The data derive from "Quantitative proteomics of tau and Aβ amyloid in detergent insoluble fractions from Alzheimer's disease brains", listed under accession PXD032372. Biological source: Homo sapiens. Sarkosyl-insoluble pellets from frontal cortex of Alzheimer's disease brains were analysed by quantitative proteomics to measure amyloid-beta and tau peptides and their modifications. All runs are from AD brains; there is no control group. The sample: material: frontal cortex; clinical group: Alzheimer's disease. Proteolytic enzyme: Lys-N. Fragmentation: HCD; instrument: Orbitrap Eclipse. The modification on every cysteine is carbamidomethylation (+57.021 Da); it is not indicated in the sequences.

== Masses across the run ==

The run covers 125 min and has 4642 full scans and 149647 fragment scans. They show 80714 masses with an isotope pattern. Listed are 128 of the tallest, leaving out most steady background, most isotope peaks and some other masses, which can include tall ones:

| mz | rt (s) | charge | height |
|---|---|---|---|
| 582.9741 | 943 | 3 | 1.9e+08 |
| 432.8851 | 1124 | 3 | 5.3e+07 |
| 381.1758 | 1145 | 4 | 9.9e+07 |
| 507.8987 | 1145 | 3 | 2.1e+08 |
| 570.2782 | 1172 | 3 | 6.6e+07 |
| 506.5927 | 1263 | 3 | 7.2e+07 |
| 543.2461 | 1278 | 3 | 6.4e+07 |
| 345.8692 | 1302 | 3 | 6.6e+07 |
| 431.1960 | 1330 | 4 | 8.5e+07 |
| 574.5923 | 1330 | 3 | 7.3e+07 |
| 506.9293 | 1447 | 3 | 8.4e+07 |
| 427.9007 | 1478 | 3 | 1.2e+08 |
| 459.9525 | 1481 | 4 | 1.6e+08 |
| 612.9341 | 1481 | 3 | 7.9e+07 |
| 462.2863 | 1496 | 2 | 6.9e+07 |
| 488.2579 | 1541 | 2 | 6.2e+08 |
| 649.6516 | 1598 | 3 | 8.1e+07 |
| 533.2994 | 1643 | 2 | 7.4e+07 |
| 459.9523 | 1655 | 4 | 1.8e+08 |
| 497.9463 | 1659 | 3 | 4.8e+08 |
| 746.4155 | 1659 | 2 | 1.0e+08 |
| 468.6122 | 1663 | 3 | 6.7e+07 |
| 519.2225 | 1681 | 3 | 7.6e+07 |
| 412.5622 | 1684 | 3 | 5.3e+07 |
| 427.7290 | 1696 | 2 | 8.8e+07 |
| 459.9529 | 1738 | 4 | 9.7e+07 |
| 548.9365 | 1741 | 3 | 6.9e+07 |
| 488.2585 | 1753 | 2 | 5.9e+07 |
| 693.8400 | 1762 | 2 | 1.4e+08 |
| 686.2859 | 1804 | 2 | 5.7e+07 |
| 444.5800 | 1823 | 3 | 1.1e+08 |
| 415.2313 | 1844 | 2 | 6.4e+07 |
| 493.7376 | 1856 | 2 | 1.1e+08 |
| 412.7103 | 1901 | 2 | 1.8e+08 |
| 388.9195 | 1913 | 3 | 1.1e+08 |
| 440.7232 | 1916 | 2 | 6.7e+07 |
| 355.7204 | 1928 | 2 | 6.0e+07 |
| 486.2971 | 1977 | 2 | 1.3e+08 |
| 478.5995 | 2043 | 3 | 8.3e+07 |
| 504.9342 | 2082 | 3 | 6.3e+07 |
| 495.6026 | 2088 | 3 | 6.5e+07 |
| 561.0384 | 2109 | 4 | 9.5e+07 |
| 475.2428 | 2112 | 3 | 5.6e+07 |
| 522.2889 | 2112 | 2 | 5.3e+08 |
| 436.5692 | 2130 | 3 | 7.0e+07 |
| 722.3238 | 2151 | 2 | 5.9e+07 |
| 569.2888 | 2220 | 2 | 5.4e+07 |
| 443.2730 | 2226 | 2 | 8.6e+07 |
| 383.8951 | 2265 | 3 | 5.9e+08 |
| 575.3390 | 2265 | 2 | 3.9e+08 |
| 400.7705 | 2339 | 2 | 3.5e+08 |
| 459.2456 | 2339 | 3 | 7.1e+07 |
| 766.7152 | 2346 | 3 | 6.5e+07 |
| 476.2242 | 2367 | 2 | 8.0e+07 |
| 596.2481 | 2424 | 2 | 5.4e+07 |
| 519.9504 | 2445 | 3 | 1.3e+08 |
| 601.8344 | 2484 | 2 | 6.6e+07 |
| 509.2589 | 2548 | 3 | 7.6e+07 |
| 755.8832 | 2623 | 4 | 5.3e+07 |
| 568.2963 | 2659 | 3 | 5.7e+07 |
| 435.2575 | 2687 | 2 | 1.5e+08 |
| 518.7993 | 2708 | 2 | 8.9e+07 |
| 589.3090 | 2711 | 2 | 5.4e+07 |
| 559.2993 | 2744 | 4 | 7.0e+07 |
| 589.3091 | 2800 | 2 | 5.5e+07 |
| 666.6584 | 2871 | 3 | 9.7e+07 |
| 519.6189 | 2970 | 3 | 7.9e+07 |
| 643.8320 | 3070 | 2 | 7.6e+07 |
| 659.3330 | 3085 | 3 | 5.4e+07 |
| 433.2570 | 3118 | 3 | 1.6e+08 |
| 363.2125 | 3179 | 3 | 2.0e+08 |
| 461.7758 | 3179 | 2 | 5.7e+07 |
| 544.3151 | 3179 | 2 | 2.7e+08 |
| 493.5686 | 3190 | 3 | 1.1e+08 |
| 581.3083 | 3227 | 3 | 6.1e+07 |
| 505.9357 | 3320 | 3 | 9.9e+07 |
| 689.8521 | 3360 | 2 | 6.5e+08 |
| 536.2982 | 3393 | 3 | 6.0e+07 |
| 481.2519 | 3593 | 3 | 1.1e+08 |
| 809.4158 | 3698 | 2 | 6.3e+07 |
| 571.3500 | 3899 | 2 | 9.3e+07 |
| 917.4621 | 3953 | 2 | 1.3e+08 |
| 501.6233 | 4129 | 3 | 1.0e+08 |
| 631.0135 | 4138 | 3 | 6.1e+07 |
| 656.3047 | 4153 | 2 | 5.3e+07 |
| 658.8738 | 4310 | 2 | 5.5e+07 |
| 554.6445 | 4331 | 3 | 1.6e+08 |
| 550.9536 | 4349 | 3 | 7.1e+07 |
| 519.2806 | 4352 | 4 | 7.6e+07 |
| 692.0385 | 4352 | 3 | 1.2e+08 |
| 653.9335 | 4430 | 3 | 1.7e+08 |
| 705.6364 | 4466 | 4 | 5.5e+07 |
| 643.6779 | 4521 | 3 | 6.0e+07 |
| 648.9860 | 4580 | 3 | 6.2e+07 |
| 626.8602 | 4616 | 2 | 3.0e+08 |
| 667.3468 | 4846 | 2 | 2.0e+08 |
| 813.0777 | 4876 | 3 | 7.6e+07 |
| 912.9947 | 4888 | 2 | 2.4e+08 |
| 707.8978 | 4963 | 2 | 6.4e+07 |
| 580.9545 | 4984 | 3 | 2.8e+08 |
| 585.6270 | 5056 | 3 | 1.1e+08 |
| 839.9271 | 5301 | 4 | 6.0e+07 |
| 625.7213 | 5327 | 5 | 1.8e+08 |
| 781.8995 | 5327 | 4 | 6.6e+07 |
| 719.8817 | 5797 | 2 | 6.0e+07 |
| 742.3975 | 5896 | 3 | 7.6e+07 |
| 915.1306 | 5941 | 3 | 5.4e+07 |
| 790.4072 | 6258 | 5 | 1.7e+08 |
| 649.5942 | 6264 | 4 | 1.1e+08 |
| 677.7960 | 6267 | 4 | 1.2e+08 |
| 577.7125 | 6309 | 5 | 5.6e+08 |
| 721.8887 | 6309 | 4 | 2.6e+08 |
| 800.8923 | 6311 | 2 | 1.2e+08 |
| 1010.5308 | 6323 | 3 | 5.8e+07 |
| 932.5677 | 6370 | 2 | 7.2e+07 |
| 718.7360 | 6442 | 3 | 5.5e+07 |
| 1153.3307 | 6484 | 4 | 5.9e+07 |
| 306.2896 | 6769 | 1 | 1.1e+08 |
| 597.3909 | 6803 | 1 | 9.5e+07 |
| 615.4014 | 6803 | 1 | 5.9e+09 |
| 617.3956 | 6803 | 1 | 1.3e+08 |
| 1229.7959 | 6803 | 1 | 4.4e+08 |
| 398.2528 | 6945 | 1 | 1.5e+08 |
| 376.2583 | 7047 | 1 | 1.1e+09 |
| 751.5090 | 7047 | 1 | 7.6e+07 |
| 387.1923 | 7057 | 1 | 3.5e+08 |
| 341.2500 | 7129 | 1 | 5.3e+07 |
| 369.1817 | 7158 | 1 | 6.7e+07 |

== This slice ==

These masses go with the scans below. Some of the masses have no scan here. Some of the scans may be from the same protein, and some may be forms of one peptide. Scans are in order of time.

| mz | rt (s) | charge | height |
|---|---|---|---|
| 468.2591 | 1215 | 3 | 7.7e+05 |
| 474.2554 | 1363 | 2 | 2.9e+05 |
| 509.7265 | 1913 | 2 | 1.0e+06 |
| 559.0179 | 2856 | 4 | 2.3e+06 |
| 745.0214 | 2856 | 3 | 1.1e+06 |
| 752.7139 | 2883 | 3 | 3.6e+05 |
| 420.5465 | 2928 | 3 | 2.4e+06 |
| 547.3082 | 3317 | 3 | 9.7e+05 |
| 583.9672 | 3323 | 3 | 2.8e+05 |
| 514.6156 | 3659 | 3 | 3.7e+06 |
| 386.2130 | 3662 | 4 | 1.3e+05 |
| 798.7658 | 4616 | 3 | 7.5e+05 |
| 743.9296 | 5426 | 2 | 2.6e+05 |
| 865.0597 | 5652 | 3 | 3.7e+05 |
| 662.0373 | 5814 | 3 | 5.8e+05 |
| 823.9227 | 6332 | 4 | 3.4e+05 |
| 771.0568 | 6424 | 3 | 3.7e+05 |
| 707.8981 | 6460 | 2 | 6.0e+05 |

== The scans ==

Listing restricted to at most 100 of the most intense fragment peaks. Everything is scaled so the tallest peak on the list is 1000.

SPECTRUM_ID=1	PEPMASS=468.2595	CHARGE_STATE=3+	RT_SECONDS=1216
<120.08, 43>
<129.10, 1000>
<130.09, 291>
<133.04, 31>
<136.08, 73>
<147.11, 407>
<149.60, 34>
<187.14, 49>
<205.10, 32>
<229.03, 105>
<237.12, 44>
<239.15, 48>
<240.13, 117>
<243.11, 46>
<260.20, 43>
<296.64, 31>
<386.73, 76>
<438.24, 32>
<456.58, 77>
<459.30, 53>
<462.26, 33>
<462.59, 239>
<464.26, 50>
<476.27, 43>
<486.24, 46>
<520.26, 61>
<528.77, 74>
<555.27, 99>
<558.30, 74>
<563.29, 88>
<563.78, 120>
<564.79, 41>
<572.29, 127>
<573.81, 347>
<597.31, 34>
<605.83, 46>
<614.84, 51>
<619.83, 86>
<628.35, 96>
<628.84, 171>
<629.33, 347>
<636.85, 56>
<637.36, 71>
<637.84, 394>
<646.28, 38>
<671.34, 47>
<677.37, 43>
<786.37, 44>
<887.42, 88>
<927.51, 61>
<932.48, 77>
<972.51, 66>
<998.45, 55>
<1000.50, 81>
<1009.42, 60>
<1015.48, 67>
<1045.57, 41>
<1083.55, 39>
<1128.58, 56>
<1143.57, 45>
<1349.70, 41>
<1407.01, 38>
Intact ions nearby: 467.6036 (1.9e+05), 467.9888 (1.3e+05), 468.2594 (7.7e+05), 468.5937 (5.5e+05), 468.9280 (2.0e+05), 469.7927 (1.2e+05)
Annotation: 147.11 y1; 260.20 y2; 476.27 y4; 932.48 y8; 1045.57 y9; 573.81 y10++; 637.84 y11++; 927.51 b8; 464.26 b8++; 528.77 b9++; 1143.57 b10; 572.29 b10++; 628.84 b11++; 129.10 y1-H2O; 130.09 y1-NH3; 564.79 y10-H2O++; 629.33 y11-NH3++; 239.15 b2-H2O; 240.13 b2-NH3; 120.08 b2-H2O++; 520.26 b9-NH3++; 563.29 b10-H2O++; 563.78 b10-NH3++; 619.83 b11-H2O++; 462.26 precursor-H2O+++; 462.59 precursor-NH3+++
Potential peptides:
- KQTLNARDESIK | confident, 99%
Protein: ERC protein 2 (ERC2, O15083) (or a close relative)

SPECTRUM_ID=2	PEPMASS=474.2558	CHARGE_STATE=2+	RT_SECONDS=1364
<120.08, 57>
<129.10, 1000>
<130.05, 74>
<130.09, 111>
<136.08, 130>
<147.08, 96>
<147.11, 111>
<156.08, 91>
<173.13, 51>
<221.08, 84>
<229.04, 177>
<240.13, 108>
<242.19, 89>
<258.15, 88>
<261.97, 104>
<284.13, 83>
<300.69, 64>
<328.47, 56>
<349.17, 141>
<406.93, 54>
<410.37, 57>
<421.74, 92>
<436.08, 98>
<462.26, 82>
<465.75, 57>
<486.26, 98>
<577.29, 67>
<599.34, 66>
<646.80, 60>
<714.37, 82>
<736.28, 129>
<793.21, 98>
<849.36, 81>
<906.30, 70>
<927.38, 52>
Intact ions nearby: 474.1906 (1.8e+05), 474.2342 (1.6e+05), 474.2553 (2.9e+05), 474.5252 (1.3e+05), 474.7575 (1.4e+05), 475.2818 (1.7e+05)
Annotation: 221.08 y2; 349.17 y3; 462.26 y4; 577.29 y5; 258.15 b2; 486.26 b4; 599.34 b5; 421.74 b7++; 240.13 b2-H2O; 465.75 precursor-NH3++
Potential peptides:
- KELDIKDS | confident, 99%
Protein: ERC protein 2 (ERC2, O15083)

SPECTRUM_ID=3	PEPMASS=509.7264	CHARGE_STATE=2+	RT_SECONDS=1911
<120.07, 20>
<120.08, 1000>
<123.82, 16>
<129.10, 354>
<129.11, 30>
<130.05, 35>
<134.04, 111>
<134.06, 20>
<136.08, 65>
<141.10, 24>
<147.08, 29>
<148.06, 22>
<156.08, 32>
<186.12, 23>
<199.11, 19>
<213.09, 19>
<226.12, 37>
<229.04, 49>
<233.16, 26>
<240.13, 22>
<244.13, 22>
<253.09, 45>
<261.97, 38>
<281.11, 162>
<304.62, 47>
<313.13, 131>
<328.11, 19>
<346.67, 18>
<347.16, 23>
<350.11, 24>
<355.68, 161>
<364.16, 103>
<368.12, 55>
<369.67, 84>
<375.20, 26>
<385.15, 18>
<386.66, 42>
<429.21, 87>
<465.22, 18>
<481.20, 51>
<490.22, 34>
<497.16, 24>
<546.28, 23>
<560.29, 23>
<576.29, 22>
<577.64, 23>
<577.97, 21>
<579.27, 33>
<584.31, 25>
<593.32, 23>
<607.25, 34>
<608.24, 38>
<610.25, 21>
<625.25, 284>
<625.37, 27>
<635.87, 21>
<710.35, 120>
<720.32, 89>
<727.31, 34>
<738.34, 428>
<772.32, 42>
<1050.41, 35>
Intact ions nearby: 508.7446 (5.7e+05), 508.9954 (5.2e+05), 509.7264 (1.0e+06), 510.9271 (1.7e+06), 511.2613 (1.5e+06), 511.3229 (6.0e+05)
Annotation: 134.04 y1; 281.11 y2; 625.25 b5; 313.13 b5++; 738.34 b6; 369.67 b6++; 240.13 b2-H2O; 607.25 b5-H2O; 608.24 b5-NH3; 304.62 b5-NH3++; 710.35 a6; 253.09 internal HD; 368.12 internal HDD; 481.20 internal HDDI; 497.16 internal EHDD; 120.08 immonium F
Potential peptides:
- KEHDDIFD | likely, 75%
Protein: Dynamin-like GTPase OPA1, mitochondrial (OPA1, O60313), if the peptide is right

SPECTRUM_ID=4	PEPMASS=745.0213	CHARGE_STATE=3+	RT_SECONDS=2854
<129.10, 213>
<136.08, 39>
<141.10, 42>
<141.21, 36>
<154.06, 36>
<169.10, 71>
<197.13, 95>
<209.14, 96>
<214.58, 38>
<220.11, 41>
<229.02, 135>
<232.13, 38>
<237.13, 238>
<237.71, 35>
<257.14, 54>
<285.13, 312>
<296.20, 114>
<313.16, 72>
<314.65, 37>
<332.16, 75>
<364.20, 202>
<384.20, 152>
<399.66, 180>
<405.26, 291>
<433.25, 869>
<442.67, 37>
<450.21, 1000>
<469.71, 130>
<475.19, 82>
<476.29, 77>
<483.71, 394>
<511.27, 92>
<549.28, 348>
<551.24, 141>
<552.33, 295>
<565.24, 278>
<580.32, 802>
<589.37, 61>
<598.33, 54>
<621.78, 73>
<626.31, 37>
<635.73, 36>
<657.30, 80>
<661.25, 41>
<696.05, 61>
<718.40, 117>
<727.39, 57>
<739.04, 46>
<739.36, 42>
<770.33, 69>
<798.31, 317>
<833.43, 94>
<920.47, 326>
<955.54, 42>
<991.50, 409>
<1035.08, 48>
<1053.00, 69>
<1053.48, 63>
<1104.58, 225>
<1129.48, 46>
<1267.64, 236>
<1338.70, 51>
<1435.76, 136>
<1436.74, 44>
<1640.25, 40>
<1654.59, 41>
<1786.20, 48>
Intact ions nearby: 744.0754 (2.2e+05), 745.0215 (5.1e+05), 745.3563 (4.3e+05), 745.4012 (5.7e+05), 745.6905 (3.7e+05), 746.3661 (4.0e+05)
Annotation: 476.29 y4; 589.37 y5; 718.40 y6; 833.43 y7; 920.47 y8; 991.50 y9; 1104.58 y10; 1267.64 y11; 1338.70 y12; 1435.76 y13; 1053.00 y18++; 661.25 b5; 798.31 b6; 399.66 b6++; 483.71 b8++; 1129.48 b9; 565.24 b9++; 621.78 b10++; 657.30 b11++; 475.19 b8-NH3++; 770.33 a6; 739.36 precursor-NH3+++; 332.16 internal PAY; 136.08 immonium Y
Potential peptides:
- KCNEEHPAYLASDEITTVR | confident, 99%
Protein: Dynamin-like GTPase OPA1, mitochondrial (OPA1, O60313)

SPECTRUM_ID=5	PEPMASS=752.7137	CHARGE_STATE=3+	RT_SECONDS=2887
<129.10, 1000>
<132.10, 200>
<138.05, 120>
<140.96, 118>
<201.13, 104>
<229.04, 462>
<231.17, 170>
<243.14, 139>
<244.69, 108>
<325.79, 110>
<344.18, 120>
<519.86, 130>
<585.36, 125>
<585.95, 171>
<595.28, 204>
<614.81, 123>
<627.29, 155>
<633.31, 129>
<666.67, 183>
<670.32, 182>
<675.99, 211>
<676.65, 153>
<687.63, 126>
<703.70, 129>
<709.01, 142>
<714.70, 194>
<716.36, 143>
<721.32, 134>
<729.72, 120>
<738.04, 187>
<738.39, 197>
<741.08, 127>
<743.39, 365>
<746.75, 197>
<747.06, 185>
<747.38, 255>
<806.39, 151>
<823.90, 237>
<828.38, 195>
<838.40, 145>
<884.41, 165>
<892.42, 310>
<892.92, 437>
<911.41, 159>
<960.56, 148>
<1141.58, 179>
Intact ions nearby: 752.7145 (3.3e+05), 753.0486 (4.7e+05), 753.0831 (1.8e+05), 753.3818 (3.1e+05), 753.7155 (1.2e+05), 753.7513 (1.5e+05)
Annotation: 132.10 y1; 231.17 y2; 1141.58 y9; 614.81 y10++; 585.36 b5; 823.90 b14++; 892.42 b15++; 892.92 b15++ M+1
Potential peptides:
- KLETLSNQNSDCKQHIEVL | probable, 90%
Protein: ERC protein 2 (ERC2, O15083)

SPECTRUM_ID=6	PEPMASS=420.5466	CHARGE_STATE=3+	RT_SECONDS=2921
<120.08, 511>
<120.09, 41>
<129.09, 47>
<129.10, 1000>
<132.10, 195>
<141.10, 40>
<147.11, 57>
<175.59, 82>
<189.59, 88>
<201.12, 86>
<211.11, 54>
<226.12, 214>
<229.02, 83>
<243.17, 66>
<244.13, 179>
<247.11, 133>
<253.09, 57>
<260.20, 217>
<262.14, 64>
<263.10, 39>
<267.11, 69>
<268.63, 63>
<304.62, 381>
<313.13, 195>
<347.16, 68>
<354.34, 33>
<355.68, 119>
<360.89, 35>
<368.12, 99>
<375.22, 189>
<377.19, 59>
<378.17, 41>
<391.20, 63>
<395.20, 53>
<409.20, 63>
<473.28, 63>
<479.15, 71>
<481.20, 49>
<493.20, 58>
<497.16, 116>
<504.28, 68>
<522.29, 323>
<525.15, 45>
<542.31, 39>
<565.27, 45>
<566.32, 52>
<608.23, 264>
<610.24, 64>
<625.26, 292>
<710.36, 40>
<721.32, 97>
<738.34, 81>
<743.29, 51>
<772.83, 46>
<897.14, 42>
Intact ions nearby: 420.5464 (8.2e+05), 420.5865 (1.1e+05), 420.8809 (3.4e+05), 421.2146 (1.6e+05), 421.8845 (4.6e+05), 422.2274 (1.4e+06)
Annotation: 132.10 y1; 260.20 y2; 375.22 y3; 522.29 y4; 395.20 b3; 625.26 b5; 313.13 b5++; 738.34 b6; 243.17 y2-NH3; 504.28 y4-H2O; 377.19 b3-H2O; 378.17 b3-NH3; 189.59 b3-NH3++; 493.20 b4-NH3; 247.11 b4-NH3++; 608.23 b5-NH3; 304.62 b5-NH3++; 721.32 b6-NH3; 244.13 internal DK; 253.09 internal HD; 263.10 internal FD; 267.11 internal EH; 368.12 internal HDD; 391.20 internal FDK; 481.20 internal HDDI; 497.16 internal EHDD; 120.08 immonium F
Potential peptides:
- KEHDDIFDKL | confident, 99%
Protein: Dynamin-like GTPase OPA1, mitochondrial (OPA1, O60313)

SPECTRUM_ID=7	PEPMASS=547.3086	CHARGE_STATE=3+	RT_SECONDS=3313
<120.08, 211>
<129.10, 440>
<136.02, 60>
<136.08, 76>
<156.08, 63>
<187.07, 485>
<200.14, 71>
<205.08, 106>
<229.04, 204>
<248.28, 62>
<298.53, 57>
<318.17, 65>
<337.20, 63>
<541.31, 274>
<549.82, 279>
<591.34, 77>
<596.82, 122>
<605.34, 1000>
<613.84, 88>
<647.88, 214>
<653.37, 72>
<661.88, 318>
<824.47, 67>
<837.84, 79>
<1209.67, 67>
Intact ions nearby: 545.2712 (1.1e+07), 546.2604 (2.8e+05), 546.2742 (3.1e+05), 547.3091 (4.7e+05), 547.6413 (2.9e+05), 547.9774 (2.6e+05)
Annotation: 205.08 y2; 318.17 y3; 541.31 b10++; 1209.67 b11; 605.34 b11++; 661.88 b12++; 187.07 y2-H2O; 596.82 b11-NH3++; 653.37 b12-NH3++
Potential peptides:
- KNVASPSRIQQIIEG | probable, 90%
Protein: Dynamin-like GTPase OPA1, mitochondrial (OPA1, O60313)

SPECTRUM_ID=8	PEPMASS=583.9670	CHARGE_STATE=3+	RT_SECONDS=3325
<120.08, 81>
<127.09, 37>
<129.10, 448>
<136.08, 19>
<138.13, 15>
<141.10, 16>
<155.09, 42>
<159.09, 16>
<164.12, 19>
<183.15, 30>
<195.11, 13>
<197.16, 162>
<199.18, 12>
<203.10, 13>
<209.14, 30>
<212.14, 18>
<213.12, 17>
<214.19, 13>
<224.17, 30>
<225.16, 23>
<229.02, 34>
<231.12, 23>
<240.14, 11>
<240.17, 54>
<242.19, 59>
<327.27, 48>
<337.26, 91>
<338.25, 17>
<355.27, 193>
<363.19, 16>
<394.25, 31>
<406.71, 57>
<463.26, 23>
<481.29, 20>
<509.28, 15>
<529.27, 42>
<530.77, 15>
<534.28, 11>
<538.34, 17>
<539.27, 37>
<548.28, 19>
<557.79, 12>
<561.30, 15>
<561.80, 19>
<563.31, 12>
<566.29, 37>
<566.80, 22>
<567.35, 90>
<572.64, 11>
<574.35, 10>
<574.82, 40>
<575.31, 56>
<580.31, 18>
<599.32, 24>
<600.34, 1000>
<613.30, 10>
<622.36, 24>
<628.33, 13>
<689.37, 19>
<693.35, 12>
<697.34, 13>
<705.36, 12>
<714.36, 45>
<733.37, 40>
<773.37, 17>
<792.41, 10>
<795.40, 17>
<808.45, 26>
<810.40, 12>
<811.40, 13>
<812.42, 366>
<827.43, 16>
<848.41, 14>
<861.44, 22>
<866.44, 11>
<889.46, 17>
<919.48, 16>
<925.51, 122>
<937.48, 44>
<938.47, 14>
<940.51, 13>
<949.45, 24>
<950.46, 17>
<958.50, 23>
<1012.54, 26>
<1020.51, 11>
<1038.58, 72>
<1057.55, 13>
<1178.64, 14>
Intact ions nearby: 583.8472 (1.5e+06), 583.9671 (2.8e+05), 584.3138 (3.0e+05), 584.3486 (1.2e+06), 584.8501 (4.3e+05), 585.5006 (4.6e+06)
Annotation: 574.35 y5; 689.37 y6; 889.46 y8; 697.34 y12++; 811.40 y14++; 714.36 b6; 861.44 b7; 120.08 immonium F
Potential peptides:
- KEVLEDFAEDGEKKI | probable, 90%
Protein: Dynamin-like GTPase OPA1, mitochondrial (OPA1, O60313)
Looks chimeric with: KLIPDPRNLT (2+), giving 242.19 b2; 355.27 b3; 600.34 y5; 812.42 y7; 925.51 y8

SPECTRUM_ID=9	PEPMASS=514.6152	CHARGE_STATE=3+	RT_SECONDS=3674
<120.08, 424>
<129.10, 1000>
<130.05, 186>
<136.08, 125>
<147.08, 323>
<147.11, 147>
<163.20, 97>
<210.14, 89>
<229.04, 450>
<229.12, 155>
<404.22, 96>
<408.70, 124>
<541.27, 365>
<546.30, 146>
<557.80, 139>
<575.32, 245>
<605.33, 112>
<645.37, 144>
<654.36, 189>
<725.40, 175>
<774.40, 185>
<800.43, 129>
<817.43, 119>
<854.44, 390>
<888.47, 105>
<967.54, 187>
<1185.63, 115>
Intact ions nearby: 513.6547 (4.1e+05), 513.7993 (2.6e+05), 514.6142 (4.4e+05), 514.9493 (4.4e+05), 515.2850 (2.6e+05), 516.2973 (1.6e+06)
Annotation: 147.11 y1; 404.22 y3; 541.27 y4; 654.36 y5; 725.40 y6; 854.44 y7; 967.54 y8; 557.80 y9++; 1185.63 y10; 575.32 b5; 888.47 b8; 129.10 y1-H2O; 800.43 b7-NH3; 229.12 internal LD; 120.08 immonium F
Potential peptides:
- KLDAFIEALHQEK | confident, 99%
Protein: Dynamin-like GTPase OPA1, mitochondrial (OPA1, O60313)

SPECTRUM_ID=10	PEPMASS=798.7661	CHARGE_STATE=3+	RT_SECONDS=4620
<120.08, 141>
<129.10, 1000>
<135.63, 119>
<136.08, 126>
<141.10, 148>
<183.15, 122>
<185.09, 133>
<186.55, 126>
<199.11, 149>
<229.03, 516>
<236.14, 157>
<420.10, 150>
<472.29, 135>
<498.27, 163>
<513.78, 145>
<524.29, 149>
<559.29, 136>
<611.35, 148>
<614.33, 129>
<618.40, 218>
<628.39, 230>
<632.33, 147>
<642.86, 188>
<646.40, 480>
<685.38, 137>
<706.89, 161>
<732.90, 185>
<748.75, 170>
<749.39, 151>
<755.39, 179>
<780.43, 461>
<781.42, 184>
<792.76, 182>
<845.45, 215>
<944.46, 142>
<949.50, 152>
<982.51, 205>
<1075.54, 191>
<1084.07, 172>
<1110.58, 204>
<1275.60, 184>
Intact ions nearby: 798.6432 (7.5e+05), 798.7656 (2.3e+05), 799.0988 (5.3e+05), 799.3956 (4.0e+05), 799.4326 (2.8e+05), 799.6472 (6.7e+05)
Annotation: 498.27 y4; 611.35 y5; 982.51 y8; 1110.58 y9; 1084.07 y18++; 642.86 b11++; 706.89 b12++; 781.42 y13-H2O++; 845.45 y14-H2O++; 1075.54 y18-NH3++; 513.78 b9-NH3++; 792.76 precursor-H2O+++
Potential peptides:
- KVSDKEKIDQLQEELLHTQL | probable, 90%
Protein: Dynamin-like GTPase OPA1, mitochondrial (OPA1, O60313)

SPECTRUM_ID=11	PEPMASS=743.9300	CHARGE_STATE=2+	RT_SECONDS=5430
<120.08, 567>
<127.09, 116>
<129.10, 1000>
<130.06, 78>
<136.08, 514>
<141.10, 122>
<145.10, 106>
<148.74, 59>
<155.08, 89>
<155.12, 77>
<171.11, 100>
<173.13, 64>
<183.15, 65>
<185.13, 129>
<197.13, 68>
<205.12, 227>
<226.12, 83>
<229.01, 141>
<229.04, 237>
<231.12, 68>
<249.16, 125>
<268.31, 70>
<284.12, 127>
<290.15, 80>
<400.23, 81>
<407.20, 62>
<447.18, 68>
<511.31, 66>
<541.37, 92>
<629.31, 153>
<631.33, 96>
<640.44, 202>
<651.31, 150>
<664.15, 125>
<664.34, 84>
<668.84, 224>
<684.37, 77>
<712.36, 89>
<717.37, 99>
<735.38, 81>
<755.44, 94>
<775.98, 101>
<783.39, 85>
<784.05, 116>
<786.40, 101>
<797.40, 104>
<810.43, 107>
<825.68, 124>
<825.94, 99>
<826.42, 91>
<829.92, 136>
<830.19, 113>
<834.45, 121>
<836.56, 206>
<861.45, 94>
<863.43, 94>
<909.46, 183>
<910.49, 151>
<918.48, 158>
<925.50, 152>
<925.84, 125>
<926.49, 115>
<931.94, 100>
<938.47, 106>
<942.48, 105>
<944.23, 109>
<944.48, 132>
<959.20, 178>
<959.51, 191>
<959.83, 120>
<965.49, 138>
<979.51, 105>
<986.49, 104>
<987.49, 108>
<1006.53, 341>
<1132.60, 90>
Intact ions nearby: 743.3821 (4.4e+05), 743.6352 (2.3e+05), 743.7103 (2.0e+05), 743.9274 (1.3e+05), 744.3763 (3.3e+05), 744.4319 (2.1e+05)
Annotation: 205.12 y2; 651.31 y6; 1132.60 y11; 541.37 b5; 640.44 b6; 836.56 b8; 407.20 y4-H2O; 136.08 immonium Y
Potential peptides:
- KLLSVVPVPEGYSV | probable, 90%
Protein: Adipose-secreted signaling protein (ADISSP, Q9GZN8)

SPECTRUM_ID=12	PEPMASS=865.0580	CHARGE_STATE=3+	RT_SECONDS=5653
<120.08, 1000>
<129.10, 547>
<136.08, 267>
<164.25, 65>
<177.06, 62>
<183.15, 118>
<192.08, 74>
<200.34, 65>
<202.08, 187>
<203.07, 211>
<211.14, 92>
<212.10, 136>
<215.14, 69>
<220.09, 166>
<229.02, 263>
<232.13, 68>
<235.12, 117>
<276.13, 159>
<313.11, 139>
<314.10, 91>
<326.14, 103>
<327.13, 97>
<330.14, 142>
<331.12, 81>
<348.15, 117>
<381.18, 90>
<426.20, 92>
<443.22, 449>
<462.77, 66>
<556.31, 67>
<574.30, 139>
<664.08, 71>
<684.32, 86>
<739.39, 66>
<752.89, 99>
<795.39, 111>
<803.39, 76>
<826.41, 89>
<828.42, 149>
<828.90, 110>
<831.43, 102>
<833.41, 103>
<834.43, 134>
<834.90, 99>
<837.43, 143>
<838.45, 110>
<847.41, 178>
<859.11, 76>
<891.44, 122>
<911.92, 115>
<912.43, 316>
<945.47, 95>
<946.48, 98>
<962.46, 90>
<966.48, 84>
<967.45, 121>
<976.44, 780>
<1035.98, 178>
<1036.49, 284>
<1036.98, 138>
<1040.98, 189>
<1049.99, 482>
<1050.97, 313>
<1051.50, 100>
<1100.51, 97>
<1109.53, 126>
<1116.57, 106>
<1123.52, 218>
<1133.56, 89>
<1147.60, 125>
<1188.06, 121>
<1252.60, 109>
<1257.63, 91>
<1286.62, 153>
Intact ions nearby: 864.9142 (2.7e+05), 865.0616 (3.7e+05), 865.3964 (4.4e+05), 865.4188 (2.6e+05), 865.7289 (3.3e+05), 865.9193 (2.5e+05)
Annotation: 220.09 y2; 348.15 y3; 803.39 b8; 1116.57 b11; 847.41 b15++; 911.92 b16++; 976.44 b17++; 1049.99 b18++; 1123.52 b19++; 202.08 y2-H2O; 203.07 y2-NH3; 330.14 y3-H2O; 331.12 y3-NH3; 967.45 b17-H2O++; 1040.98 b18-H2O++; 120.08 immonium F; 136.08 immonium Y
Potential peptides:
- KGNSSESIEAIREYEEEFFQNS | probable, 90%
Protein: Dynamin-like GTPase OPA1, mitochondrial (OPA1, O60313)

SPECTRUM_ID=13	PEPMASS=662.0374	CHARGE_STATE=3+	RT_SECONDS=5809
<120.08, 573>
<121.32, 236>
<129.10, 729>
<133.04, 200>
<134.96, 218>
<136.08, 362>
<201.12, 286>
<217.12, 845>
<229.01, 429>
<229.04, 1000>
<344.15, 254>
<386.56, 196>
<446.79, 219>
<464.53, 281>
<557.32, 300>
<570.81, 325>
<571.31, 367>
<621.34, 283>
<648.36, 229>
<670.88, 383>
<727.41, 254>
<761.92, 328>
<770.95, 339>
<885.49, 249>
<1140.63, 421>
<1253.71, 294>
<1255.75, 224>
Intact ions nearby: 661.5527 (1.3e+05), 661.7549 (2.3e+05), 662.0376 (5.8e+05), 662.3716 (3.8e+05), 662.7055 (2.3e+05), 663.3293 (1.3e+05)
Annotation: 217.12 y2; 571.31 b5; 1140.63 b10; 570.81 b10++; 1253.71 b11; 670.88 b12++; 727.41 b13++; 770.95 b14++; 761.92 b14-H2O++; 344.15 internal DEV
Potential peptides:
- KAKNEILDEVISLSQVTP | probable, 90%
Protein: Dynamin-like GTPase OPA1, mitochondrial (OPA1, O60313)

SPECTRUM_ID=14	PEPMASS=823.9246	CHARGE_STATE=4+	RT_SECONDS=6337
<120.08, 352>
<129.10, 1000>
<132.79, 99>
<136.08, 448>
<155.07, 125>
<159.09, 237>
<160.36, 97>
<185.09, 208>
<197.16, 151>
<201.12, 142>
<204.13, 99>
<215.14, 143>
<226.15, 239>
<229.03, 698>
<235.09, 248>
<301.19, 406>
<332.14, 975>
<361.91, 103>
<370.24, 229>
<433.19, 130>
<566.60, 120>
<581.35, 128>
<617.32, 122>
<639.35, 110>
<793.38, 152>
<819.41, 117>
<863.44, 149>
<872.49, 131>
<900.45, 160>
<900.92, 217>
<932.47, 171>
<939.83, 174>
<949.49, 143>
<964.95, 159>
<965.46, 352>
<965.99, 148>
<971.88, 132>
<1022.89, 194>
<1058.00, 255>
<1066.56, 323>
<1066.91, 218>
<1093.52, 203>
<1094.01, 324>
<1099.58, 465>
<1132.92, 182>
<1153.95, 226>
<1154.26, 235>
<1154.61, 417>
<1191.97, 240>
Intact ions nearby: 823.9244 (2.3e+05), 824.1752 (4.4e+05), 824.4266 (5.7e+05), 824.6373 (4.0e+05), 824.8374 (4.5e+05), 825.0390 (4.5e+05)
Annotation: 204.13 y2; 301.19 y3; 793.38 y13++; 900.45 y15++; 964.95 y16++; 1058.00 y17++; 1093.52 y18++; 370.24 b3; 581.35 b5; 120.08 b2-H2O++; 819.41 precursor-H2O++++; 159.09 immonium W; 965.46 y16++ M+1
Potential peptides:
- KQLPNKAVEVAWETLQEEFSRFMTEPKG | probable, 90%
Protein: Dynamin-like GTPase OPA1, mitochondrial (OPA1, O60313)

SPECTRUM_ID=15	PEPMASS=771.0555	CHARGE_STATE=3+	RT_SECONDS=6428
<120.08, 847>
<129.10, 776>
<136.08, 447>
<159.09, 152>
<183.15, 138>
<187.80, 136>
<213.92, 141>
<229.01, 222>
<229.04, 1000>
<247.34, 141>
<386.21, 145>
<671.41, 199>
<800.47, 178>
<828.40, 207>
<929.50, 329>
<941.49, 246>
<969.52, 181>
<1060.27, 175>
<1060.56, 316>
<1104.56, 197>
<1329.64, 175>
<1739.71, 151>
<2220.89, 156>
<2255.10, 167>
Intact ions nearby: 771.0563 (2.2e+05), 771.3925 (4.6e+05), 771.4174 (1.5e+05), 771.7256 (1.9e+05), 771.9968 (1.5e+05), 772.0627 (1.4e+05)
Annotation: 671.41 y6; 800.47 y7; 929.50 y8; 1060.56 y9; 828.40 b7; 941.49 b8; 1104.56 b9; 120.08 b2-H2O++; 136.08 immonium Y; 159.09 immonium W
Potential peptides:
- KQQWDAAIYFMEEALQARL | probable, 90%
Protein: Dynamin-like GTPase OPA1, mitochondrial (OPA1, O60313)

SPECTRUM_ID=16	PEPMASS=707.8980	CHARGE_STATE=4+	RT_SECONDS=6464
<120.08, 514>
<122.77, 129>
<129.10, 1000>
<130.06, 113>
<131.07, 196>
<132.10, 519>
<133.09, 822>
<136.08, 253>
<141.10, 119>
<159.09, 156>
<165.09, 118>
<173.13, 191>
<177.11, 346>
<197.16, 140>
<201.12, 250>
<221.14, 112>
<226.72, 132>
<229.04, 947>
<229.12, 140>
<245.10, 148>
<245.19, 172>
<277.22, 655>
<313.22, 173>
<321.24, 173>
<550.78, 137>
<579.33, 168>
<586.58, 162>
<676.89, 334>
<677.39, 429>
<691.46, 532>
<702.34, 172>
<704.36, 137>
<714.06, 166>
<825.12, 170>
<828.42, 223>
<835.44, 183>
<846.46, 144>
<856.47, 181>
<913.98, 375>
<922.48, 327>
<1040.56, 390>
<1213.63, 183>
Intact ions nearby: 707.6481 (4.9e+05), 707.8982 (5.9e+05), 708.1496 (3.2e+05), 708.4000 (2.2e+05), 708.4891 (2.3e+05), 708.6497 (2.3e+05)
Annotation: 132.10 y1; 245.19 y2; 313.22 b3; 1040.56 b10; 676.89 b13++; 856.47 b16++; 913.98 b17++; 120.08 immonium F
Potential peptides:
- KALPSSEDLVKLAPDFDKIVESLSLL as its M+1 isotope | probable, 90%
Protein: Dynamin-like GTPase OPA1, mitochondrial (OPA1, O60313)

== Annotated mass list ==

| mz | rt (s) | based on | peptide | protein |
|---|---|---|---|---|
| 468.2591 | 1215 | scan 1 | KQTLNARDESIK | ERC2 (or a close relative) |
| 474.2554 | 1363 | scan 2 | KELDIKDS | ERC2 |
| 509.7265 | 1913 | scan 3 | KEHDDIFD (uncertain) | OPA1, if the peptide is right |
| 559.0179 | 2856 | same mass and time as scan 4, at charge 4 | KCNEEHPAYLASDEITTVR | OPA1 |
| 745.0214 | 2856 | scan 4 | KCNEEHPAYLASDEITTVR | OPA1 |
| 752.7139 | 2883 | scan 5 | KLETLSNQNSDCKQHIEVL | ERC2 |
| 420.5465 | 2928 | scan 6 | KEHDDIFDKL | OPA1 |
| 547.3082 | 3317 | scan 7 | KNVASPSRIQQIIEG | OPA1 |
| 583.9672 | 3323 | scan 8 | KEVLEDFAEDGEKKI | OPA1 |
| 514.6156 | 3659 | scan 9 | KLDAFIEALHQEK | OPA1 |
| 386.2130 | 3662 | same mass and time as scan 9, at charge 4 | KLDAFIEALHQEK | OPA1 |
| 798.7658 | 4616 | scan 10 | KVSDKEKIDQLQEELLHTQL | OPA1 |
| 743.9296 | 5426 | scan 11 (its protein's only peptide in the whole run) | KLLSVVPVPEGYSV | ADISSP (rests on one peptide) |
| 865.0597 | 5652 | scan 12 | KGNSSESIEAIREYEEEFFQNS | OPA1 |
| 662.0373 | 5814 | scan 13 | KAKNEILDEVISLSQVTP | OPA1 |
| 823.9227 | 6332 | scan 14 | KQLPNKAVEVAWETLQEEFSRFMTEPKG | OPA1 |
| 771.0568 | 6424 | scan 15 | KQQWDAAIYFMEEALQARL | OPA1 |
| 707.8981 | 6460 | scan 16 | KALPSSEDLVKLAPDFDKIVESLSLL as its M+1 isotope | OPA1 |

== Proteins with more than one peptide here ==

- Scans 1, 2 and 5: 3 peptides of ERC protein 2 (ERC2, O15083). These scans cover residues 166-173, 295-306 and 456-474 of its 957 residues. 1 of the peptides could also come from a close relative.
- Scans 4, 6, 7, 8, 9, 10, 12, 13, 14, 15 and 16: 11 peptides of Dynamin-like GTPase OPA1, mitochondrial (OPA1, O60313). These scans cover residues 154-179, 208-227, 474-488, 505-526, 596-613, 663-700, 738-756, 800-818, 911-925 and 948-960 of its 960 residues. Scan 3 may belong here too.